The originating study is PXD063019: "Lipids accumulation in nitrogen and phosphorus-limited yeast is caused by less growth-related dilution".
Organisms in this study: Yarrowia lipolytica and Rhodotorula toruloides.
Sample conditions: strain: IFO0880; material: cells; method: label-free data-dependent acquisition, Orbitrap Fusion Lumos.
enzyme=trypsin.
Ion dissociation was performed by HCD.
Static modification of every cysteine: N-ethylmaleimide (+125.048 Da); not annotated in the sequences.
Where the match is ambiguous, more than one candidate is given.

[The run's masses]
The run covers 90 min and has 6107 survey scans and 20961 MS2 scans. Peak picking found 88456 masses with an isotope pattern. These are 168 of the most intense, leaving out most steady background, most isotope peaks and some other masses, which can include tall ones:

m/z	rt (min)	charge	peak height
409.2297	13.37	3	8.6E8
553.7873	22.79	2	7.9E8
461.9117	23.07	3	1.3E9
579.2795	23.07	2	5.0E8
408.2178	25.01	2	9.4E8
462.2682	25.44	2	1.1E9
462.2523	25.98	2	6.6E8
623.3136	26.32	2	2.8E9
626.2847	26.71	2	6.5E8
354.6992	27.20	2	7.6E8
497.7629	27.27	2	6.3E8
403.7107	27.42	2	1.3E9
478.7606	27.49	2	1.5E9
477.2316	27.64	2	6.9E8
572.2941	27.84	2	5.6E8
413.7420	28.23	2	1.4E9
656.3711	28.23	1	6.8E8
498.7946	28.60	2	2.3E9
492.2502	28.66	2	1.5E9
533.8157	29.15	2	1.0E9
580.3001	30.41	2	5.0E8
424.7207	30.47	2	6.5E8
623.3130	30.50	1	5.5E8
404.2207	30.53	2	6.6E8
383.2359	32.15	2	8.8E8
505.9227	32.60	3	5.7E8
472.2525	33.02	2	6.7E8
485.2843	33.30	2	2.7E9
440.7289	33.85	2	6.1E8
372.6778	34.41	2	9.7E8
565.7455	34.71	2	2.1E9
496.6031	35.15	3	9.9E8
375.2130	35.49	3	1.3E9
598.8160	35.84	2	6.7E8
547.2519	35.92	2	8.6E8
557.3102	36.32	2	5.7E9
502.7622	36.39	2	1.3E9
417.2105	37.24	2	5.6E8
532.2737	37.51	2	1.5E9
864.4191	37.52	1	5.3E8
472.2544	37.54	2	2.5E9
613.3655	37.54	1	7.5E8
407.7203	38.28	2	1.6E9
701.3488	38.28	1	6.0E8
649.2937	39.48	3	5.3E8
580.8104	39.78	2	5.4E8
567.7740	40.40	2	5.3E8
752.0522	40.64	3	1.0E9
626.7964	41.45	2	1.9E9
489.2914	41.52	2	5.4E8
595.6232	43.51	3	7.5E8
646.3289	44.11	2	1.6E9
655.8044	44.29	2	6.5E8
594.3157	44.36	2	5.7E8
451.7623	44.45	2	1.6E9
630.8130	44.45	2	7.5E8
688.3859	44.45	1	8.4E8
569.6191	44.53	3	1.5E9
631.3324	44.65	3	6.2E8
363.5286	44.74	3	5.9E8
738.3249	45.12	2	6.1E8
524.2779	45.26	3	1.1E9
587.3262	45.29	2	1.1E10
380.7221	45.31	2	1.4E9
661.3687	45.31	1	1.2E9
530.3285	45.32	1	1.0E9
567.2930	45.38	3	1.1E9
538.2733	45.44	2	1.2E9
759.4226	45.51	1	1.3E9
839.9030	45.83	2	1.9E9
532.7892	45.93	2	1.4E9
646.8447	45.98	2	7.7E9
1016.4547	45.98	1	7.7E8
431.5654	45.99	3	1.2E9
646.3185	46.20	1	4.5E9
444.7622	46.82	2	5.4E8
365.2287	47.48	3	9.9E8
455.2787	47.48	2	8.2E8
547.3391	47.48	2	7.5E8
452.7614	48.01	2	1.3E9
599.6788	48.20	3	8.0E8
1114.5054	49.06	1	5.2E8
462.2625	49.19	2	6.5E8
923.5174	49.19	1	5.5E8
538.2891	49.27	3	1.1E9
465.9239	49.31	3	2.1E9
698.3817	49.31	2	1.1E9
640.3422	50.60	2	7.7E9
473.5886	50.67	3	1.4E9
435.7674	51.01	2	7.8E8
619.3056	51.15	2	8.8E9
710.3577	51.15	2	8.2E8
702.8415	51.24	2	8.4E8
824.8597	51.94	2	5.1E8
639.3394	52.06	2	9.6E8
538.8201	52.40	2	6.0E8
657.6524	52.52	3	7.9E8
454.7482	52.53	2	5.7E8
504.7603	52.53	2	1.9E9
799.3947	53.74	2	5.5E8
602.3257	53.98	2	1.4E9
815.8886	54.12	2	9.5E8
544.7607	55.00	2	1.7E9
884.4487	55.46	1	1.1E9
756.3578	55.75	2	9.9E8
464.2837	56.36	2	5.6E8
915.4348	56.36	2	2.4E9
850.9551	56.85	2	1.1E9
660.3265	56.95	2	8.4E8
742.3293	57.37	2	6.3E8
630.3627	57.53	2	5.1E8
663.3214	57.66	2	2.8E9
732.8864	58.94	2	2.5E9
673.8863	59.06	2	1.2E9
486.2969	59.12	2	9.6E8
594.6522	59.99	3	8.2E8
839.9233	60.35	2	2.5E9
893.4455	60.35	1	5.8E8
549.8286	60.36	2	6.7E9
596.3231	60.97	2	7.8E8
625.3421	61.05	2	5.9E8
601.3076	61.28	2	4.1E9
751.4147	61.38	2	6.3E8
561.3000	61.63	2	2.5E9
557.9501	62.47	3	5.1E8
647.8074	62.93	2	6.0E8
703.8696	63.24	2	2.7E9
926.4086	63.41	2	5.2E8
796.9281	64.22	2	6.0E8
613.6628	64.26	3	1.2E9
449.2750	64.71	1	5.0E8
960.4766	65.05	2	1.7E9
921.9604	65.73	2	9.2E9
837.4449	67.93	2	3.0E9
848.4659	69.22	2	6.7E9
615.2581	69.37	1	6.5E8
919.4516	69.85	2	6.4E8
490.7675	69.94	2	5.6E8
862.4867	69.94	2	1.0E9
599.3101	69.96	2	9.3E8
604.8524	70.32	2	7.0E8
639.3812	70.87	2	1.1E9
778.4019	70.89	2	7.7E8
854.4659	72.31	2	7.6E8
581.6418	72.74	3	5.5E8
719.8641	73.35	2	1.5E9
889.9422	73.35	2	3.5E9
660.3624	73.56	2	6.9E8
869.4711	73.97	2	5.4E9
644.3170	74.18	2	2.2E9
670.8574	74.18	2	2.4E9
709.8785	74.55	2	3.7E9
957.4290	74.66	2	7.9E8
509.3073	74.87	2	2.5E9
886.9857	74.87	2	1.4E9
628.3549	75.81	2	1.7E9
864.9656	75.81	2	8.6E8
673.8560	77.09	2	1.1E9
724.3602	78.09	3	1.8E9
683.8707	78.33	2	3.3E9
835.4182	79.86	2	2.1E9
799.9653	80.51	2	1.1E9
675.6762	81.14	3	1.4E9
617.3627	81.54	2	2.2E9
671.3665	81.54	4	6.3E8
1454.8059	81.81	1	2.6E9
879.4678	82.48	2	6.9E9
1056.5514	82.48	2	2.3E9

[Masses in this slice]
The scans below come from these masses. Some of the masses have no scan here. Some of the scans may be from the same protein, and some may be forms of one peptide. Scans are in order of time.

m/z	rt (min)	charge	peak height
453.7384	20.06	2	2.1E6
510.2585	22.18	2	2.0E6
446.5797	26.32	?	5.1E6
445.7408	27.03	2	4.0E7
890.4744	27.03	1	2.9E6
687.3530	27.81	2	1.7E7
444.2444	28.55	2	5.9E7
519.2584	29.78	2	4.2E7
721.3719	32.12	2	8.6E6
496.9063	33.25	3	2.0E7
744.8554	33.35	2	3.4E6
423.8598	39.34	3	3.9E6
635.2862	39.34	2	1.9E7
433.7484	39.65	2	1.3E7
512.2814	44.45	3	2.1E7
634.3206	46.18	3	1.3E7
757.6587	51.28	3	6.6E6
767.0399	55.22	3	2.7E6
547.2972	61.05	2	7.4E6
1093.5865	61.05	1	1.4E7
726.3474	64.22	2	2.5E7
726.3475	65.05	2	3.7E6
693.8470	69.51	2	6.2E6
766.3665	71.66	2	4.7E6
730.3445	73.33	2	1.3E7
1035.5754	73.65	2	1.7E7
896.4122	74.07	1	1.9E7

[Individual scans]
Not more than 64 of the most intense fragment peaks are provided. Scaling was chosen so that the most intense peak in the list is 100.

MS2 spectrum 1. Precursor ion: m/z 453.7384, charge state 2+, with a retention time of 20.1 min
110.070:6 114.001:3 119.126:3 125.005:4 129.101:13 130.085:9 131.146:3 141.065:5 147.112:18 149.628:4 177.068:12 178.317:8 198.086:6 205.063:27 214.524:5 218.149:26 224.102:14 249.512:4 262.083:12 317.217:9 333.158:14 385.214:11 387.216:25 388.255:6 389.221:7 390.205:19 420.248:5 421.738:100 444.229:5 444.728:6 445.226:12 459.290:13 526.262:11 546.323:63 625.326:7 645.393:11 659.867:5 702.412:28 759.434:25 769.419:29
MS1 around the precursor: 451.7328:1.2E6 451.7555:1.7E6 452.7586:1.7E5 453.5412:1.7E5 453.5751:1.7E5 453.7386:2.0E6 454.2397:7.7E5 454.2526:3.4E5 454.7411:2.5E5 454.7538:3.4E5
ID: M(+15.99)GGVSAAVAK
Certainty: high
Protein: ADP/ATP translocase (Rt10032_c19g6129, A0A511KP11)
Peak assignments: 147.112 -> y1, 218.149 -> y2, 317.217 -> y3, 388.255 -> y4, 459.290 -> y5, 546.323 -> y6, 645.393 -> y7, 702.412 -> y8, 759.434 -> y9, 205.063 -> b2, 262.083 -> b3, 129.101 -> y1-H2O, 130.085 -> y1-NH3, 141.065 -> b2-CH4SO, 198.086 -> b3-CH4SO, 526.262 -> b7-CH4SO, 625.326 -> b8-CH4SO, 177.068 -> a2, 421.738 -> parent-CH4SO++, 444.728 -> parent-H2O++, 445.226 -> parent-NH3++

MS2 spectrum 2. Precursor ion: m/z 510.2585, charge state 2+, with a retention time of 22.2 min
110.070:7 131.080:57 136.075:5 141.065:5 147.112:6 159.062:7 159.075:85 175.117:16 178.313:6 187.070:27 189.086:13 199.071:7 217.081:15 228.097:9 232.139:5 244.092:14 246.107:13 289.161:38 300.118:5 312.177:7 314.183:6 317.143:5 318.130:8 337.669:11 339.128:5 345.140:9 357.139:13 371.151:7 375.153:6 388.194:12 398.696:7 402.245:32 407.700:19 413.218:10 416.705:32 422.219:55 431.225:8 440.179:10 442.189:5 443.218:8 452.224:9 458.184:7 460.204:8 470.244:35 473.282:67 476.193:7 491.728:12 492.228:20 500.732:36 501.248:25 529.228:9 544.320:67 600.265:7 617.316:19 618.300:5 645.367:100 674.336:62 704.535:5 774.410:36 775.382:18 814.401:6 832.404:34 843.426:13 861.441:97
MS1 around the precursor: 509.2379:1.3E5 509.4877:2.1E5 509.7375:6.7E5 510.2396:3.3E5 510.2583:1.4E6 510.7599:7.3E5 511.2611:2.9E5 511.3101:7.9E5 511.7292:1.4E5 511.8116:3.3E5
ID: SASETAALGGR
Certainty: high
Protein: BY PROTMAP: gi|342318895|gb|EGU10851.1| putative Aif protein [Rhodotorula glutinis ATCC 204091] (FGENESH: predicted gene_15.162, A0A0K3CRB6)
Peak assignments: 175.117 -> y1, 232.139 -> y2, 289.161 -> y3, 402.245 -> y4, 473.282 -> y5, 544.320 -> y6, 645.367 -> y7, 774.410 -> y8, 861.441 -> y9, 431.225 -> y9++, 159.075 -> b2, 246.107 -> b3, 375.153 -> b4, 476.193 -> b5, 314.183 -> y7-H2O++, 843.426 -> y9-H2O, 422.219 -> y9-H2O++, 141.065 -> b2-H2O, 228.097 -> b3-H2O, 357.139 -> b4-H2O, 458.184 -> b5-H2O, 529.228 -> b6-H2O, 600.265 -> b7-H2O, 131.080 -> a2, 501.248 -> parent-H2O++, 189.086 -> int. SE-CO, 199.071 -> int. SE-H2O, 217.081 -> int. SE, 300.118 -> int. SET-H2O, 318.130 -> int. SET

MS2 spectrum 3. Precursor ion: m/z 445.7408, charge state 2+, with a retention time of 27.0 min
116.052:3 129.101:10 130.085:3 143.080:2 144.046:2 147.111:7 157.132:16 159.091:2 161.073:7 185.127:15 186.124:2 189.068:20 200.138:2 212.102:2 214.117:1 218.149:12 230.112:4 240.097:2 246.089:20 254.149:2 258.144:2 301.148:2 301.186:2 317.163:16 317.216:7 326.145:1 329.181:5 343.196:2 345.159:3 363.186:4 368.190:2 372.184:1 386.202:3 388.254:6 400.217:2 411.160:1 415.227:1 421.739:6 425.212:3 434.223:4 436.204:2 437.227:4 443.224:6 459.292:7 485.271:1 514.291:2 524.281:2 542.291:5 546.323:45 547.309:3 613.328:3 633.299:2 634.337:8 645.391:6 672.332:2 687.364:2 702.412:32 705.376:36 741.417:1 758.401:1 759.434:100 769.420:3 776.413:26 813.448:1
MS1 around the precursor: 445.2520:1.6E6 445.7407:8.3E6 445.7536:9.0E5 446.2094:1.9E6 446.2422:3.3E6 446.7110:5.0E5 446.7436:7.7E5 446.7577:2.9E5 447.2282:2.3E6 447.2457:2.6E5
Compared with scan 1, this peptide measures about 16.00 Da lighter. The peaks in common include scan 1's y2, y3, y4, y5, y6, y7, y8 and y9. Shifted by that mass: that scan's b2 to 189.068, b3 to 246.089.
ID: MGGVSAAVAK
Certainty: high
Protein: ADP/ATP translocase (Rt10032_c19g6129, A0A511KP11)
Peak assignments: 147.111 -> y1, 218.149 -> y2, 317.216 -> y3, 388.254 -> y4, 459.292 -> y5, 546.323 -> y6, 645.391 -> y7, 702.412 -> y8, 759.434 -> y9, 189.068 -> b2, 246.089 -> b3, 345.159 -> b4, 129.101 -> y1-H2O, 130.085 -> y1-NH3, 200.138 -> y2-H2O, 343.196 -> y8-NH3++, 741.417 -> y9-H2O, 161.073 -> a2, 317.163 -> a4, 437.227 -> parent-NH3++, 143.080 -> int. AA, 212.102 -> int. SAA-H2O, 214.117 -> int. GGV, 230.112 -> int. SAA, 258.144 -> int. VSA, 301.148 -> int. GGVS, 329.181 -> int. VSAA

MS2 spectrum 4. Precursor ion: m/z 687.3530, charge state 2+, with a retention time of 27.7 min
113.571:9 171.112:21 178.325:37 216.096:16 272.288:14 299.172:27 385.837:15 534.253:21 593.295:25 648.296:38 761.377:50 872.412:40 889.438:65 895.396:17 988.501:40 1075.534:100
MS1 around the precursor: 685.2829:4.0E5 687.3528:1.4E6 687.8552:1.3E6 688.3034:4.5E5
ID: VAQSVQLNGASDGK
Certainty: high
Protein: threonine synthase (FGENESH: predicted gene_11.46, A0A0K3CJ45)
Peak assignments: 534.253 -> y6, 648.296 -> y7, 761.377 -> y8, 889.438 -> y9, 988.501 -> y10, 1075.534 -> y11, 171.112 -> b2, 299.172 -> b3, 872.412 -> y9-NH3, 593.295 -> y12-H2O++, 216.096 -> int. QS

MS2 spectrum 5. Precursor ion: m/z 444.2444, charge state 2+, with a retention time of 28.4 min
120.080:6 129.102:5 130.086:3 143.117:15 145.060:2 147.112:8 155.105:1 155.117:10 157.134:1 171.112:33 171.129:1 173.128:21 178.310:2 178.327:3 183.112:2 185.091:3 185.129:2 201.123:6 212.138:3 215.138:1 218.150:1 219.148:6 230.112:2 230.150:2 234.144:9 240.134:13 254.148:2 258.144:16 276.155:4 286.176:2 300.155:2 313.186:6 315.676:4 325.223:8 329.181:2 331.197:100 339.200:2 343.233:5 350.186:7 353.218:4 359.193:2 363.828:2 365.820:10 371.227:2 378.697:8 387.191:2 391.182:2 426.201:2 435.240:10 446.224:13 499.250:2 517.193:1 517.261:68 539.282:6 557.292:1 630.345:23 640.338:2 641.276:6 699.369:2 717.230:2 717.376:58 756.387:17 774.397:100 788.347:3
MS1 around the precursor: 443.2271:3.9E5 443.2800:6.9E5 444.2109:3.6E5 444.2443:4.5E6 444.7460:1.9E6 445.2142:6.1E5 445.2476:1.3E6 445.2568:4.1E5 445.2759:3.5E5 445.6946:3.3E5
ID: LGSIADPSK
Certainty: high
Protein: Yeast cell wall synthesis Kre9/Knh1-like N-terminal domain-containing protein (FGENESH: predicted gene_9.42, A0A0K3CK85)
Peak assignments: 147.112 -> y1, 234.144 -> y2, 331.197 -> y3, 446.224 -> y4, 517.261 -> y5, 630.345 -> y6, 315.676 -> y6++, 717.376 -> y7, 359.193 -> y7++, 774.397 -> y8, 171.112 -> b2, 258.144 -> b3, 371.227 -> b4, 557.292 -> b6, 129.102 -> y1-H2O, 130.086 -> y1-NH3, 313.186 -> y3-H2O, 499.250 -> y5-H2O, 699.369 -> y7-H2O, 350.186 -> y7-H2O++, 756.387 -> y8-H2O, 378.697 -> y8-H2O++, 240.134 -> b3-H2O, 353.218 -> b4-H2O, 539.282 -> b6-H2O, 143.117 -> a2, 230.150 -> a3, 343.233 -> a4, 435.240 -> parent-H2O++, 145.060 -> int. GS, 157.134 -> int. IA-CO, 173.128 -> int. SI-CO, 183.112 -> int. SI-H2O, 185.091 -> int. PS, 185.129 -> int. IA, 201.123 -> int. SI, 300.155 -> int. IAD, 329.181 -> int. GSIA

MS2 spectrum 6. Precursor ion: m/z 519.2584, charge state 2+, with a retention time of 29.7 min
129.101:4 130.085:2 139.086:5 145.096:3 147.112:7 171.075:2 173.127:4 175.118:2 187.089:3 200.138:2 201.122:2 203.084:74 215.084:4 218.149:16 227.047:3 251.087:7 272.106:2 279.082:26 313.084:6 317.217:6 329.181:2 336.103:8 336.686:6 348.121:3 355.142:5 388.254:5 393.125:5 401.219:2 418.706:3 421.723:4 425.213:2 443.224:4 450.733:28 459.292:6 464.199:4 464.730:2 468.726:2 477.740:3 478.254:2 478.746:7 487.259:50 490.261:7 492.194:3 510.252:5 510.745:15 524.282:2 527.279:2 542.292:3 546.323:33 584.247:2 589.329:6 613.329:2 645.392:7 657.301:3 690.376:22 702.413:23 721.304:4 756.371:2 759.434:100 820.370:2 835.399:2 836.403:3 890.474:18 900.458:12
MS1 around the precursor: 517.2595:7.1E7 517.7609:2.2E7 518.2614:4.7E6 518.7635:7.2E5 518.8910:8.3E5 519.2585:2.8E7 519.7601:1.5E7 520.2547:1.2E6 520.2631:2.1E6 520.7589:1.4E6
Compared with scan 1, this peptide measures about 131.04 Da heavier. Shared peaks include scan 1's y2, y3, y4, y5, y6, y7, y8 and y9. Moved by the same mass: that scan's b2 to 336.103 (b3 here), b3 to 393.125 (b4 here).
ID: M(+15.99)MGGVSAAVAK
Certainty: high
Protein: ADP/ATP translocase (Rt10032_c19g6129, A0A511KP11)
Peak assignments: 147.112 -> y1, 218.149 -> y2, 317.217 -> y3, 388.254 -> y4, 459.292 -> y5, 546.323 -> y6, 645.392 -> y7, 702.413 -> y8, 759.434 -> y9, 890.474 -> y10, 279.082 -> b2, 336.103 -> b3, 393.125 -> b4, 492.194 -> b5, 721.304 -> b8, 820.370 -> b9, 129.101 -> y1-H2O, 130.085 -> y1-NH3, 200.138 -> y2-H2O, 201.122 -> y2-NH3, 215.084 -> b2-CH4SO, 272.106 -> b3-CH4SO, 657.301 -> b8-CH4SO, 756.371 -> b9-CH4SO, 251.087 -> a2, 464.199 -> a5, 487.259 -> parent-CH4SO++, 510.252 -> parent-H2O++, 510.745 -> parent-NH3++, 329.181 -> int. VSAA

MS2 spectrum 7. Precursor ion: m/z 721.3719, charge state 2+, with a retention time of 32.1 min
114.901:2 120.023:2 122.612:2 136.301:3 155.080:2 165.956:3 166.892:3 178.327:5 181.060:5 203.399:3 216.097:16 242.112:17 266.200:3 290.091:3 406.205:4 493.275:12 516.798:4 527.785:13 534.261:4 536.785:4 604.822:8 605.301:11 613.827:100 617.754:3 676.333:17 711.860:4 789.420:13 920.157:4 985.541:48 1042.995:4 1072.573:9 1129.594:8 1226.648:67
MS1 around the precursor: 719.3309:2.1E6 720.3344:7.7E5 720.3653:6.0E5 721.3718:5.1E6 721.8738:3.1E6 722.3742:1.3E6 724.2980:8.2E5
ID: not identified

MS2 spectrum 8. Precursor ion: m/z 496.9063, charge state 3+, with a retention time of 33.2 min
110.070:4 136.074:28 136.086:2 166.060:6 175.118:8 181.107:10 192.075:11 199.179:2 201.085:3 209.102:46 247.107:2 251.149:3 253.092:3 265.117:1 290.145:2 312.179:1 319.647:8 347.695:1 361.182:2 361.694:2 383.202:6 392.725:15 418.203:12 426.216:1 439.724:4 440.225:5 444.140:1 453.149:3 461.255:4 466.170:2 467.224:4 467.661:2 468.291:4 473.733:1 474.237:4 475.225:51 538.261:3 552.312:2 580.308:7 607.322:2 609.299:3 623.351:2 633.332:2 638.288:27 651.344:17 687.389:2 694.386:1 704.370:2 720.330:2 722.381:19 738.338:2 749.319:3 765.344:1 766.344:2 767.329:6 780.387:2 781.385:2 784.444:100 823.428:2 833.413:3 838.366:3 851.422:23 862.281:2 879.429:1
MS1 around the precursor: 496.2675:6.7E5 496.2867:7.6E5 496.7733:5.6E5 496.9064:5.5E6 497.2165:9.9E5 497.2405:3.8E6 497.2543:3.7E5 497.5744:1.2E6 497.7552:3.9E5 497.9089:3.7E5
ID: LHSELAAEYGGADR
Certainty: high
Protein: RHTO0S26e00980g1_1 (RHTO0S_26e00980g, A0A061BJ30)
Peak assignments: 175.118 -> y1, 290.145 -> y2, 361.182 -> y3, 418.203 -> y4, 475.225 -> y5, 638.288 -> y6, 319.647 -> y6++, 767.329 -> y7, 838.366 -> y8, 251.149 -> b2, 467.224 -> b4, 580.308 -> b5, 651.344 -> b6, 722.381 -> b7, 361.694 -> b7++, 851.422 -> b8, 426.216 -> b8++, 749.319 -> y7-H2O, 633.332 -> b6-H2O, 704.370 -> b7-H2O, 833.413 -> b8-H2O, 552.312 -> a5, 623.351 -> a6, 694.386 -> a7, 823.428 -> a8, 201.085 -> int. AE, 110.070 -> imm(H), 136.074 -> imm(Y)

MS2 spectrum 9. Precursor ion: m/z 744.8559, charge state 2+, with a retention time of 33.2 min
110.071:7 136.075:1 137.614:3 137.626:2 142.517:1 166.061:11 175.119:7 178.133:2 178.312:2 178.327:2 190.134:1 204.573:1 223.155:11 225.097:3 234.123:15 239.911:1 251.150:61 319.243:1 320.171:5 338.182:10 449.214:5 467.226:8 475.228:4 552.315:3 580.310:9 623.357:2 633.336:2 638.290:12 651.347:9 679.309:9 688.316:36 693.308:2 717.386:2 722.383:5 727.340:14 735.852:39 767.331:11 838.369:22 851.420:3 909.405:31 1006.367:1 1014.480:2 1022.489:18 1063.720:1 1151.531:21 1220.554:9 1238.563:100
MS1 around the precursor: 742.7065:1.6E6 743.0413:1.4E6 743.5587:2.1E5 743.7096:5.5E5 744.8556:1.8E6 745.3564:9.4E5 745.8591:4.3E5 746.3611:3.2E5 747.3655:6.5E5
Same neutral mass as scan 8, at another charge and at about the same time. Recurring here: scan 8's b6, b7, b8, y1, y5, y6, y7 and y8.
ID: LHSELAAEYGGADR
Certainty: high
Protein: RHTO0S26e00980g1_1 (RHTO0S_26e00980g, A0A061BJ30)
Peak assignments: 175.119 -> y1, 475.228 -> y5, 638.290 -> y6, 767.331 -> y7, 838.369 -> y8, 909.405 -> y9, 1022.489 -> y10, 1151.531 -> y11, 1238.563 -> y12, 688.316 -> y13++, 251.150 -> b2, 338.182 -> b3, 467.226 -> b4, 580.310 -> b5, 651.347 -> b6, 722.383 -> b7, 851.420 -> b8, 1014.480 -> b9, 1220.554 -> y12-H2O, 679.309 -> y13-H2O++, 320.171 -> b3-H2O, 449.214 -> b4-H2O, 633.336 -> b6-H2O, 223.155 -> a2, 552.315 -> a5, 735.852 -> parent-H2O++, 225.097 -> int. HS, 110.071 -> imm(H), 136.075 -> imm(Y)

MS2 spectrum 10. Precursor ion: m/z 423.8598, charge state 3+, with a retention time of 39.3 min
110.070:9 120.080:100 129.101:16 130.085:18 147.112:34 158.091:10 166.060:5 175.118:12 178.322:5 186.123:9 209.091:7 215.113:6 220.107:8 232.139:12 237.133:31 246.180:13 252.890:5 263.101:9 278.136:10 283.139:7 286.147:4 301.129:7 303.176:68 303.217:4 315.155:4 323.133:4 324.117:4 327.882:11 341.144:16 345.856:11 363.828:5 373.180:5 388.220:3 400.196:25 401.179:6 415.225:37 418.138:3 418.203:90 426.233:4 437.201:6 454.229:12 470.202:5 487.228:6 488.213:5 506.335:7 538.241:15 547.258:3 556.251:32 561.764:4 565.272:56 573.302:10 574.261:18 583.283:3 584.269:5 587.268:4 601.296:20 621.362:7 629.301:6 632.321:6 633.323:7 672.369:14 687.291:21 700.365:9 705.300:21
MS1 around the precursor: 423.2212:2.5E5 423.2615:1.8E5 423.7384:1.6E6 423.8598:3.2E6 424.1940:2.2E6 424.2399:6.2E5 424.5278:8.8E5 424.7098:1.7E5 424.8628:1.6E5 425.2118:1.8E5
ID: VHYSSMFDAGR
Certainty: high
Protein: ADP/ATP translocase (Rt10032_c19g6129, A0A511KP11)
Peak assignments: 175.118 -> y1, 232.139 -> y2, 303.176 -> y3, 418.203 -> y4, 565.272 -> y5, 283.139 -> y5++, 237.133 -> b2, 400.196 -> b3, 487.228 -> b4, 574.261 -> b5, 705.300 -> b6, 158.091 -> y1-NH3, 215.113 -> y2-NH3, 286.147 -> y3-NH3, 401.179 -> y4-NH3, 547.258 -> y5-H2O, 556.251 -> b5-H2O, 687.291 -> b6-H2O, 263.101 -> int. FD, 301.129 -> int. HY, 110.070 -> imm(H), 120.080 -> imm(F)

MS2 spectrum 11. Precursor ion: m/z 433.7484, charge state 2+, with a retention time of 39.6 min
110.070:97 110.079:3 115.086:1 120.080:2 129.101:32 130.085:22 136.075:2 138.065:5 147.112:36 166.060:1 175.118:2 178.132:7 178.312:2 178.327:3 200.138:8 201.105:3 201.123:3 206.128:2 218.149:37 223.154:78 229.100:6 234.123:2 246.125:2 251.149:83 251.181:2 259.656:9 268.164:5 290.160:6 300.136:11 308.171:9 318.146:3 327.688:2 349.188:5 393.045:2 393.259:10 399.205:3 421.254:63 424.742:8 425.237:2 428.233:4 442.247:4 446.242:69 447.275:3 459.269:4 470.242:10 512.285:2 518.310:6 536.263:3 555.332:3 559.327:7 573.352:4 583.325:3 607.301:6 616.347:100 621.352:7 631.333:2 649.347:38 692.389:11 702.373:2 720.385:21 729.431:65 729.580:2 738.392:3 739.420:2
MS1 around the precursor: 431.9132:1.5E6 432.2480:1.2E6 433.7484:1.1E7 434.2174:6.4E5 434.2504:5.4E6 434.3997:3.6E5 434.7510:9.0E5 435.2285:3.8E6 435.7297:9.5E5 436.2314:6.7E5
ID: HLGLPMAK
Certainty: high
Protein: threonine synthase (FGENESH: predicted gene_11.46, A0A0K3CJ45)
Peak assignments: 147.112 -> y1, 218.149 -> y2, 349.188 -> y3, 446.242 -> y4, 559.327 -> y5, 616.347 -> y6, 729.431 -> y7, 251.149 -> b2, 308.171 -> b3, 421.254 -> b4, 518.310 -> b5, 259.656 -> b5++, 649.347 -> b6, 720.385 -> b7, 129.101 -> y1-H2O, 130.085 -> y1-NH3, 200.138 -> y2-H2O, 201.123 -> y2-NH3, 428.233 -> y4-H2O, 290.160 -> b3-H2O, 631.333 -> b6-H2O, 702.373 -> b7-H2O, 223.154 -> a2, 393.259 -> a4, 621.352 -> a6, 692.389 -> a7, 424.742 -> parent-H2O++, 425.237 -> parent-NH3++, 201.105 -> int. PM-CO, 229.100 -> int. PM, 268.164 -> int. GLP, 300.136 -> int. PMA, 399.205 -> int. GLPM, 110.070 -> imm(H)

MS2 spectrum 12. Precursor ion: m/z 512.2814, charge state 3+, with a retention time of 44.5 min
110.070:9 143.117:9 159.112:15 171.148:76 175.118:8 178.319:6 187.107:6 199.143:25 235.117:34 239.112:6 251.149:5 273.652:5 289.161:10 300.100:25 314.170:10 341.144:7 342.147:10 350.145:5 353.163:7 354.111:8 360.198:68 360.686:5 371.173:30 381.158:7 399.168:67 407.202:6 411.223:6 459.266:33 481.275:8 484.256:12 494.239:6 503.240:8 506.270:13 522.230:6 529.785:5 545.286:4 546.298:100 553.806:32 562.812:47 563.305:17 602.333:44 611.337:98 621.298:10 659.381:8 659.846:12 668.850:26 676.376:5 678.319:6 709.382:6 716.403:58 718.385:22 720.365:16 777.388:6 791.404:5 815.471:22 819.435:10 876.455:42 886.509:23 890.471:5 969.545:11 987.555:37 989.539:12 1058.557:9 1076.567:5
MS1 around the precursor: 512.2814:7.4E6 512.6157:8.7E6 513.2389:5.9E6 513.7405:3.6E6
ID: VVDPHTAVGLSVANR
Certainty: high
Protein: threonine synthase (FGENESH: predicted gene_11.46, A0A0K3CJ45)
Peak assignments: 175.118 -> y1, 289.161 -> y2, 360.198 -> y3, 459.266 -> y4, 546.298 -> y5, 273.652 -> y5++, 659.381 -> y6, 716.403 -> y7, 815.471 -> y8, 886.509 -> y9, 987.555 -> y10, 562.812 -> y11++, 611.337 -> y12++, 668.850 -> y13++, 718.385 -> y14++, 199.143 -> b2, 314.170 -> b3, 411.223 -> b4, 720.365 -> b7, 360.686 -> b7++, 819.435 -> b8, 876.455 -> b9, 989.539 -> b10, 1076.567 -> b11, 969.545 -> y10-H2O, 553.806 -> y11-H2O++, 602.333 -> y12-H2O++, 659.846 -> y13-H2O++, 709.382 -> y14-H2O++, 1058.557 -> b11-H2O, 529.785 -> b11-H2O++, 171.148 -> a2, 159.112 -> int. SV-CO, 187.107 -> int. SV, 235.117 -> int. PH, 239.112 -> int. HT, 350.145 -> int. DPH, 407.202 -> int. PHTA, 506.270 -> int. PHTAV, 110.070 -> imm(H)

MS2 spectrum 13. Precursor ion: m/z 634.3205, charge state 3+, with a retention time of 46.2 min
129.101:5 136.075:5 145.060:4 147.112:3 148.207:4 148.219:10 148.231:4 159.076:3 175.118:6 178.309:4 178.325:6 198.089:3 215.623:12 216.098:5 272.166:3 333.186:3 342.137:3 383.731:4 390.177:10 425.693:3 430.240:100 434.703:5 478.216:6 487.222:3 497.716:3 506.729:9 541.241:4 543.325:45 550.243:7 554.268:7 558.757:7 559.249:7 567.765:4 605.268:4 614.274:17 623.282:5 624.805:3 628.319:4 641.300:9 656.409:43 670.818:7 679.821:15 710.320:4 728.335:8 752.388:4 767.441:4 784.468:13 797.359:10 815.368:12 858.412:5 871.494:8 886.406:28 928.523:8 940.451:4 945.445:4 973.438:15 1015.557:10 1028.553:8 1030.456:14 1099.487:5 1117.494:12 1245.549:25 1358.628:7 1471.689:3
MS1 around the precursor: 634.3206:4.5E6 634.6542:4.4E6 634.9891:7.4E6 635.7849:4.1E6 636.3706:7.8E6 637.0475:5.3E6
ID: RSFYSSSASGSQLLPASR
Certainty: high
Protein: Uncharacterized protein (AAT19DRAFT_15105, A0A2T0A694)
Peak assignments: 175.118 -> y1, 333.186 -> y3, 430.240 -> y4, 215.623 -> y4++, 543.325 -> y5, 272.166 -> y5++, 656.409 -> y6, 784.468 -> y7, 871.494 -> y8, 928.523 -> y9, 1015.557 -> y10, 554.268 -> b4, 641.300 -> b5, 728.335 -> b6, 815.368 -> b7, 886.406 -> b8, 973.438 -> b9, 487.222 -> b9++, 1030.456 -> b10, 1117.494 -> b11, 559.249 -> b11++, 1245.549 -> b12, 623.282 -> b12++, 1358.628 -> b13, 679.821 -> b13++, 767.441 -> y7-NH3, 383.731 -> y7-H2O++, 710.320 -> b6-H2O, 797.359 -> b7-H2O, 434.703 -> b8-H2O++, 478.216 -> b9-H2O++, 506.729 -> b10-H2O++, 1099.487 -> b11-H2O, 550.243 -> b11-H2O++, 614.274 -> b12-H2O++, 670.818 -> b13-H2O++, 858.412 -> a8, 945.445 -> a9, 628.319 -> parent-H2O+++, 145.060 -> int. SG, 159.076 -> int. SA, 198.089 -> int. SQ-H2O, 216.098 -> int. SQ, 136.075 -> imm(Y)

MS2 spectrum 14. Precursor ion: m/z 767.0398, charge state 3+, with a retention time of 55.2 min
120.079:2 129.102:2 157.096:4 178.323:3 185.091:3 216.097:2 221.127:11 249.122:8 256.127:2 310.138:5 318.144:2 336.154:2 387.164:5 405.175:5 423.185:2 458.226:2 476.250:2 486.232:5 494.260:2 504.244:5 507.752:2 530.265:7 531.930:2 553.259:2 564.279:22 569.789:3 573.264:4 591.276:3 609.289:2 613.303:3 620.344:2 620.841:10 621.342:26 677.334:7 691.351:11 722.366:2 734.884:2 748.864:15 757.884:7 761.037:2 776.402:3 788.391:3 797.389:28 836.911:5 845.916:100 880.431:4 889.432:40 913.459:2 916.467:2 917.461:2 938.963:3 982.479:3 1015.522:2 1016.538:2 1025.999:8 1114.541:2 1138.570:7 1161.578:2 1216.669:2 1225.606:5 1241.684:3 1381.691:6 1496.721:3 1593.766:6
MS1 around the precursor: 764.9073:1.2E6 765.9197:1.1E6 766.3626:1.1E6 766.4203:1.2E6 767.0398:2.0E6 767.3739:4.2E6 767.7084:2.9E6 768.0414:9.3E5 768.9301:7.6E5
ID: TFSSVSPPN(+0.98)GVSPGAHVFPSGNR
Certainty: high
Protein: Uncharacterized protein (AAT19DRAFT_15105, A0A2T0A694)
Peak assignments: 530.265 -> y5, 677.334 -> y6, 776.402 -> y7, 913.459 -> y8, 1138.570 -> y11, 569.789 -> y11++, 1225.606 -> y12, 613.303 -> y12++, 1381.691 -> y14, 691.351 -> y14++, 1496.721 -> y15, 748.864 -> y15++, 1593.766 -> y16, 797.389 -> y16++, 845.916 -> y17++, 889.432 -> y18++, 938.963 -> y19++, 982.479 -> y20++, 1025.999 -> y21++, 249.122 -> b2, 336.154 -> b3, 423.185 -> b4, 609.289 -> b6, 788.391 -> y16-H2O++, 836.911 -> y17-H2O++, 880.431 -> y18-H2O++, 318.144 -> b3-H2O, 405.175 -> b4-H2O, 504.244 -> b5-H2O, 591.276 -> b6-H2O, 221.127 -> a2, 761.037 -> parent-H2O+++, 129.102 -> int. GV-CO, 157.096 -> int. GV, 185.091 -> int. SP, 310.138 -> int. PPN(+0.98), 553.259 -> int. PPN(+0.98)GVS, 120.079 -> imm(F)

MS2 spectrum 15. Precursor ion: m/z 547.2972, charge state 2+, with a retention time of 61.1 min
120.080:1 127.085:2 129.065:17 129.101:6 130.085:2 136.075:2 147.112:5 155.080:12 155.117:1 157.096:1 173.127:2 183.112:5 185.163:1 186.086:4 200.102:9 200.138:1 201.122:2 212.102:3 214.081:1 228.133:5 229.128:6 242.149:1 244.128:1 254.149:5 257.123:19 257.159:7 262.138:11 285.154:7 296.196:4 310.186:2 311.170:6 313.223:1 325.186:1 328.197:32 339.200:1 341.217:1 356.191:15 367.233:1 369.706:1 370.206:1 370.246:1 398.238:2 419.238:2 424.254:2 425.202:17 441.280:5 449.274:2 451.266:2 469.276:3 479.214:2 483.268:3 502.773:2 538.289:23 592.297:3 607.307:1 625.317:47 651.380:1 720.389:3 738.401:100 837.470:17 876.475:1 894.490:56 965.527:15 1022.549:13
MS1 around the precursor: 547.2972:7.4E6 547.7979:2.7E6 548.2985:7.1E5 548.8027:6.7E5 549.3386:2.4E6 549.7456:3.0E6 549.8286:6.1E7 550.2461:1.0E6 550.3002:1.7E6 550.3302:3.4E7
ID: AGAGVLSLYDK
Certainty: high
Protein: ADP/ATP translocase (Rt10032_c19g6129, A0A511KP11)
Peak assignments: 147.112 -> y1, 262.138 -> y2, 425.202 -> y3, 538.289 -> y4, 625.317 -> y5, 738.401 -> y6, 369.706 -> y6++, 837.470 -> y7, 419.238 -> y7++, 894.490 -> y8, 965.527 -> y9, 483.268 -> y9++, 1022.549 -> y10, 129.065 -> b2, 200.102 -> b3, 257.123 -> b4, 356.191 -> b5, 469.276 -> b6, 129.101 -> y1-H2O, 130.085 -> y1-NH3, 244.128 -> y2-H2O, 607.307 -> y5-H2O, 720.389 -> y6-H2O, 876.475 -> y8-H2O, 502.773 -> y10-H2O++, 451.266 -> b6-H2O, 651.380 -> b8-H2O, 229.128 -> a4, 328.197 -> a5, 441.280 -> a6, 157.096 -> int. GV, 173.127 -> int. LS-CO, 183.112 -> int. LS-H2O, 186.086 -> int. GAG, 201.122 -> int. LS, 228.133 -> int. AGV, 285.154 -> int. GAGV, 341.217 -> int. AGVL, 479.214 -> int. SLYD, 136.075 -> imm(Y)

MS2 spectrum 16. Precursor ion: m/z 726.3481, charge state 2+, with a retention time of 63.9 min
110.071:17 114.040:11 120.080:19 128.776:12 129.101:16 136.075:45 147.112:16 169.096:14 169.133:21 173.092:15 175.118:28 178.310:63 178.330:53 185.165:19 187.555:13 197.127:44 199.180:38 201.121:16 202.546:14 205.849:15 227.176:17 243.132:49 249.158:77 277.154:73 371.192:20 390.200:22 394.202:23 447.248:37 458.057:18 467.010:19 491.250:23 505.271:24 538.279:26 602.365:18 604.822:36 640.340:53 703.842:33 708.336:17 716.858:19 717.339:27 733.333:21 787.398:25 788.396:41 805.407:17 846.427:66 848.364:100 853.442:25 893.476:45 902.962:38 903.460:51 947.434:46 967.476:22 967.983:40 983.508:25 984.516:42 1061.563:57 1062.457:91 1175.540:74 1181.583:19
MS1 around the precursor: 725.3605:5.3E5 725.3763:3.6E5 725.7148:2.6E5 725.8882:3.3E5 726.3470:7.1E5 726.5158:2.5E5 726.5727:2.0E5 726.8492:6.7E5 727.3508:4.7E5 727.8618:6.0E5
ID: YLIDVDGNGWSGR
Certainty: high
Protein: Glycosyltransferase family 90 protein (AAT19DRAFT_10214, A0A2T0A023)
Peak assignments: 175.118 -> y1, 733.333 -> y7, 848.364 -> y8, 1062.457 -> y10, 1175.540 -> y11, 277.154 -> b2, 505.271 -> b4, 947.434 -> b9, 249.158 -> a2, 717.339 -> parent-H2O++, 136.075 -> imm(Y)

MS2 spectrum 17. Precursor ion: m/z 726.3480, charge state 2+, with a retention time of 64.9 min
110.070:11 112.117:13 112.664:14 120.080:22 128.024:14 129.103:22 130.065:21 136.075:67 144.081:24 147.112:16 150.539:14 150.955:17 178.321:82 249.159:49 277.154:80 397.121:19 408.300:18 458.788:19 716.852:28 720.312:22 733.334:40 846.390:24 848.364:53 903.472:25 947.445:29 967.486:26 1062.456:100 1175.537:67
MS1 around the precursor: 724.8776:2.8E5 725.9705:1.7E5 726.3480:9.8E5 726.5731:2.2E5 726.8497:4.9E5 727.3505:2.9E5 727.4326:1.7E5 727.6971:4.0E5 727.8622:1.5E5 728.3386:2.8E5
The same precursor as scan 16. Recurring here: scan 16's b2, b9, y7, y8, y10 and y11.
ID: YLIDVDGNGWSGR
Certainty: fairly high
Protein: Glycosyltransferase family 90 protein (AAT19DRAFT_10214, A0A2T0A023)
Peak assignments: 733.334 -> y7, 848.364 -> y8, 1062.456 -> y10, 1175.537 -> y11, 277.154 -> b2, 947.445 -> b9, 249.159 -> a2, 136.075 -> imm(Y)

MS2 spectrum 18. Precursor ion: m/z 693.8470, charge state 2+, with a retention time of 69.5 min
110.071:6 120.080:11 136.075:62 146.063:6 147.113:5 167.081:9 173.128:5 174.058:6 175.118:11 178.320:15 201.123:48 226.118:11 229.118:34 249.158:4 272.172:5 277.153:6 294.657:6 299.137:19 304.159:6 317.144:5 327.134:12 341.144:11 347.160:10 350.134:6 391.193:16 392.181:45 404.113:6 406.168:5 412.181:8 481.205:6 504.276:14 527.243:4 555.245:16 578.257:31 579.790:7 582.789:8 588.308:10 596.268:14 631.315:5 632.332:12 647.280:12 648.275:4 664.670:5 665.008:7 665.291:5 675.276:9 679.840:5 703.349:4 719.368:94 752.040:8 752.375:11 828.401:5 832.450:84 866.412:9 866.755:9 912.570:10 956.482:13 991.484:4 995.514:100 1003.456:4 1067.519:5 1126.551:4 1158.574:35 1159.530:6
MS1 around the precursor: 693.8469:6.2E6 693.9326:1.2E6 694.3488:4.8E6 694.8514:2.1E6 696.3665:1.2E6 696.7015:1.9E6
ID: DLYYLSQLSER
Certainty: high
Protein: RING-type E3 ubiquitin transferase (RHTO0S_02e06678g, A0A061AGT2)
Peak assignments: 175.118 -> y1, 304.159 -> y2, 391.193 -> y3, 504.276 -> y4, 632.332 -> y5, 719.368 -> y6, 832.450 -> y7, 995.514 -> y8, 1158.574 -> y9, 579.790 -> y9++, 229.118 -> b2, 392.181 -> b3, 555.245 -> b4, 201.123 -> a2, 249.158 -> int. LY-CO, 277.153 -> int. LY, 299.137 -> int. YY-CO, 327.134 -> int. YY, 136.075 -> imm(Y)

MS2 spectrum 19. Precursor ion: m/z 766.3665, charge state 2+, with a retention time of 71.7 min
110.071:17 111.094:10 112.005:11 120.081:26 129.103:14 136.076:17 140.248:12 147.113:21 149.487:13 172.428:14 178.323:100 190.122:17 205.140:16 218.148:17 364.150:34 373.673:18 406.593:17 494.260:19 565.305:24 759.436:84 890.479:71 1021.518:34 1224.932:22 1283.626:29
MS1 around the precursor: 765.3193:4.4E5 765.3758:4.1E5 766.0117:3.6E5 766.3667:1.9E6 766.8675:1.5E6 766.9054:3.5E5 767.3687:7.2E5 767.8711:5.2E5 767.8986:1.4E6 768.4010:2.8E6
Compared with scan 3, this peptide measures about 641.25 Da heavier. The peaks in common include scan 3's y1, y2 and y9.
ID: FTDFMMGGVSAAVAK
Certainty: high
Protein: ADP/ATP translocase (Rt10032_c19g6129, A0A511KP11)
Peak assignments: 147.113 -> y1, 218.148 -> y2, 759.436 -> y9, 890.479 -> y10, 1021.518 -> y11, 364.150 -> b3, 129.103 -> y1-H2O, 120.081 -> imm(F)

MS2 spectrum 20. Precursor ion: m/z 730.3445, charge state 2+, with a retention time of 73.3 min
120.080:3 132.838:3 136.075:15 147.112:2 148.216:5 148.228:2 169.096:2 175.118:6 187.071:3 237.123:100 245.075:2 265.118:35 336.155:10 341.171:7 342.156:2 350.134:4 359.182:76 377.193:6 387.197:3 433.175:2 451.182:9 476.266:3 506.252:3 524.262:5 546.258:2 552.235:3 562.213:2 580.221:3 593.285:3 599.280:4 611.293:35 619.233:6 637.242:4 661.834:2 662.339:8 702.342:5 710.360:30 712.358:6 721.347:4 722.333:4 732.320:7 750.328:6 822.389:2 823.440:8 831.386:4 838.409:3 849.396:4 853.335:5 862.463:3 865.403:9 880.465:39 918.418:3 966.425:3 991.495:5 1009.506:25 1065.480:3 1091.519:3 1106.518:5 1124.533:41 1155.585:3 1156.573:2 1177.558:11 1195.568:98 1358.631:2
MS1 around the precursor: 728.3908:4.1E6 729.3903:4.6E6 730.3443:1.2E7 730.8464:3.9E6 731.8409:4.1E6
ID: TYADEGLVSFW(+15.99)R
Certainty: fairly high
Protein: ADP/ATP translocase (Rt10032_c19g6129, A0A511KP11)
Peak assignments: 175.118 -> y1, 377.193 -> y2, 524.262 -> y3, 611.293 -> y4, 710.360 -> y5, 823.440 -> y6, 880.465 -> y7, 1009.506 -> y8, 1124.533 -> y9, 1195.568 -> y10, 1358.631 -> y11, 265.118 -> b2, 336.155 -> b3, 451.182 -> b4, 580.221 -> b5, 637.242 -> b6, 750.328 -> b7, 849.396 -> b8, 359.182 -> y2-H2O, 506.252 -> y3-H2O, 593.285 -> y4-H2O, 862.463 -> y7-H2O, 991.495 -> y8-H2O, 1106.518 -> y9-H2O, 1177.558 -> y10-H2O, 433.175 -> b4-H2O, 562.213 -> b5-H2O, 619.233 -> b6-H2O, 732.320 -> b7-H2O, 831.386 -> b8-H2O, 918.418 -> b9-H2O, 1065.480 -> b10-H2O, 237.123 -> a2, 722.333 -> a7, 721.347 -> parent-H2O++, 187.071 -> int. AD, 245.075 -> int. DE, 350.134 -> int. YAD, 120.080 -> imm(F), 136.075 -> imm(Y)

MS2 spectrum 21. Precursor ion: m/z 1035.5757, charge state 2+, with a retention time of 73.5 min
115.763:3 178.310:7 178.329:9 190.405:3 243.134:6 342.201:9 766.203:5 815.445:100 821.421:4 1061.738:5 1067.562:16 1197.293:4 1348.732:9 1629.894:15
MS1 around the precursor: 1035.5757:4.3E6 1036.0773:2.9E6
ID: IEVVPPSPLAPPPGSVVATDK
Certainty: fairly high
Protein: Uncharacterized protein (AAT19DRAFT_15105, A0A2T0A694)
Peak assignments: 1067.562 -> y11, 1348.732 -> y14, 1629.894 -> y17, 815.445 -> y17++, 243.134 -> b2, 342.201 -> b3

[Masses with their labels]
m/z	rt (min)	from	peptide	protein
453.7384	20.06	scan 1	M(+15.99)GGVSAAVAK	ADP/ATP translocase (A0A511KP11)
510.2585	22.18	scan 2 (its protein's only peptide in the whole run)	SASETAALGGR	BY PROTMAP: gi|342318895|gb|EGU10851.1| putative Aif protein [Rhodotorula glutinis ATCC 204091] (A0A0K3CRB6) (rests on one peptide)
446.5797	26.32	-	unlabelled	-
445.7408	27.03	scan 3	MGGVSAAVAK	ADP/ATP translocase (A0A511KP11)
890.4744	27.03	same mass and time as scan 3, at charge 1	MGGVSAAVAK	ADP/ATP translocase (A0A511KP11)
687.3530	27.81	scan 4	VAQSVQLNGASDGK	threonine synthase (A0A0K3CJ45)
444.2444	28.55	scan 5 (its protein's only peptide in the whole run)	LGSIADPSK	Yeast cell wall synthesis Kre9/Knh1-like N-terminal domain-containing protein (A0A0K3CK85) (rests on one peptide)
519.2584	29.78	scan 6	M(+15.99)MGGVSAAVAK	ADP/ATP translocase (A0A511KP11)
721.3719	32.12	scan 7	unlabelled	-
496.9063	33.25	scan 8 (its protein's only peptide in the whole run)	LHSELAAEYGGADR	RHTO0S26e00980g1_1 (A0A061BJ30) (rests on one peptide)
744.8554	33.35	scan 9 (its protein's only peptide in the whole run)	LHSELAAEYGGADR	RHTO0S26e00980g1_1 (A0A061BJ30) (rests on one peptide)
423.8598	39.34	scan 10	VHYSSMFDAGR	ADP/ATP translocase (A0A511KP11)
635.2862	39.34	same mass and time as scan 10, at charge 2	VHYSSMFDAGR	ADP/ATP translocase (A0A511KP11)
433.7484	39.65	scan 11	HLGLPMAK	threonine synthase (A0A0K3CJ45)
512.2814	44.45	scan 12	VVDPHTAVGLSVANR	threonine synthase (A0A0K3CJ45)
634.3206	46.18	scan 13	RSFYSSSASGSQLLPASR	Uncharacterized protein (A0A2T0A694)
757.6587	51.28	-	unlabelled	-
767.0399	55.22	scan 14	TFSSVSPPN(+0.98)GVSPGAHVFPSGNR	Uncharacterized protein (A0A2T0A694)
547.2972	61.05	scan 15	AGAGVLSLYDK	ADP/ATP translocase (A0A511KP11)
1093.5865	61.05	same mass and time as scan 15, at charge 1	AGAGVLSLYDK	ADP/ATP translocase (A0A511KP11)
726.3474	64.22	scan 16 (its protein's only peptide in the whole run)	YLIDVDGNGWSGR	Glycosyltransferase family 90 protein (A0A2T0A023) (rests on one peptide)
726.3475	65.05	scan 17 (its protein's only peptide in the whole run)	YLIDVDGNGWSGR	Glycosyltransferase family 90 protein (A0A2T0A023) (rests on one peptide)
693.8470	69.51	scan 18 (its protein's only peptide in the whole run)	DLYYLSQLSER	RING-type E3 ubiquitin transferase (A0A061AGT2) (rests on one peptide)
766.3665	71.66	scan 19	FTDFMMGGVSAAVAK	ADP/ATP translocase (A0A511KP11)
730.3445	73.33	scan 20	TYADEGLVSFW(+15.99)R	ADP/ATP translocase (A0A511KP11)
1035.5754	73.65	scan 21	IEVVPPSPLAPPPGSVVATDK	Uncharacterized protein (A0A2T0A694)
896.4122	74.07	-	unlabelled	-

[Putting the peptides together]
- Scans 1, 3, 6, 10, 15, 19 and 20: 6 peptides of ADP/ATP translocase (Rt10032_c19g6129, A0A511KP11). These scans cover residues 12-26, 65-76, 253-263 and 287-297 of its 312 residues.
- Scans 4, 11 and 12: 3 peptides of threonine synthase (FGENESH: predicted gene_11.46, A0A0K3CJ45). These scans cover residues 286-293, 355-368 and 500-514 of its 642 residues.
- Scans 13, 14 and 21: 3 peptides of Uncharacterized protein (AAT19DRAFT_15105, A0A2T0A694). These scans cover residues 302-342 and 354-374 of its 1054 residues.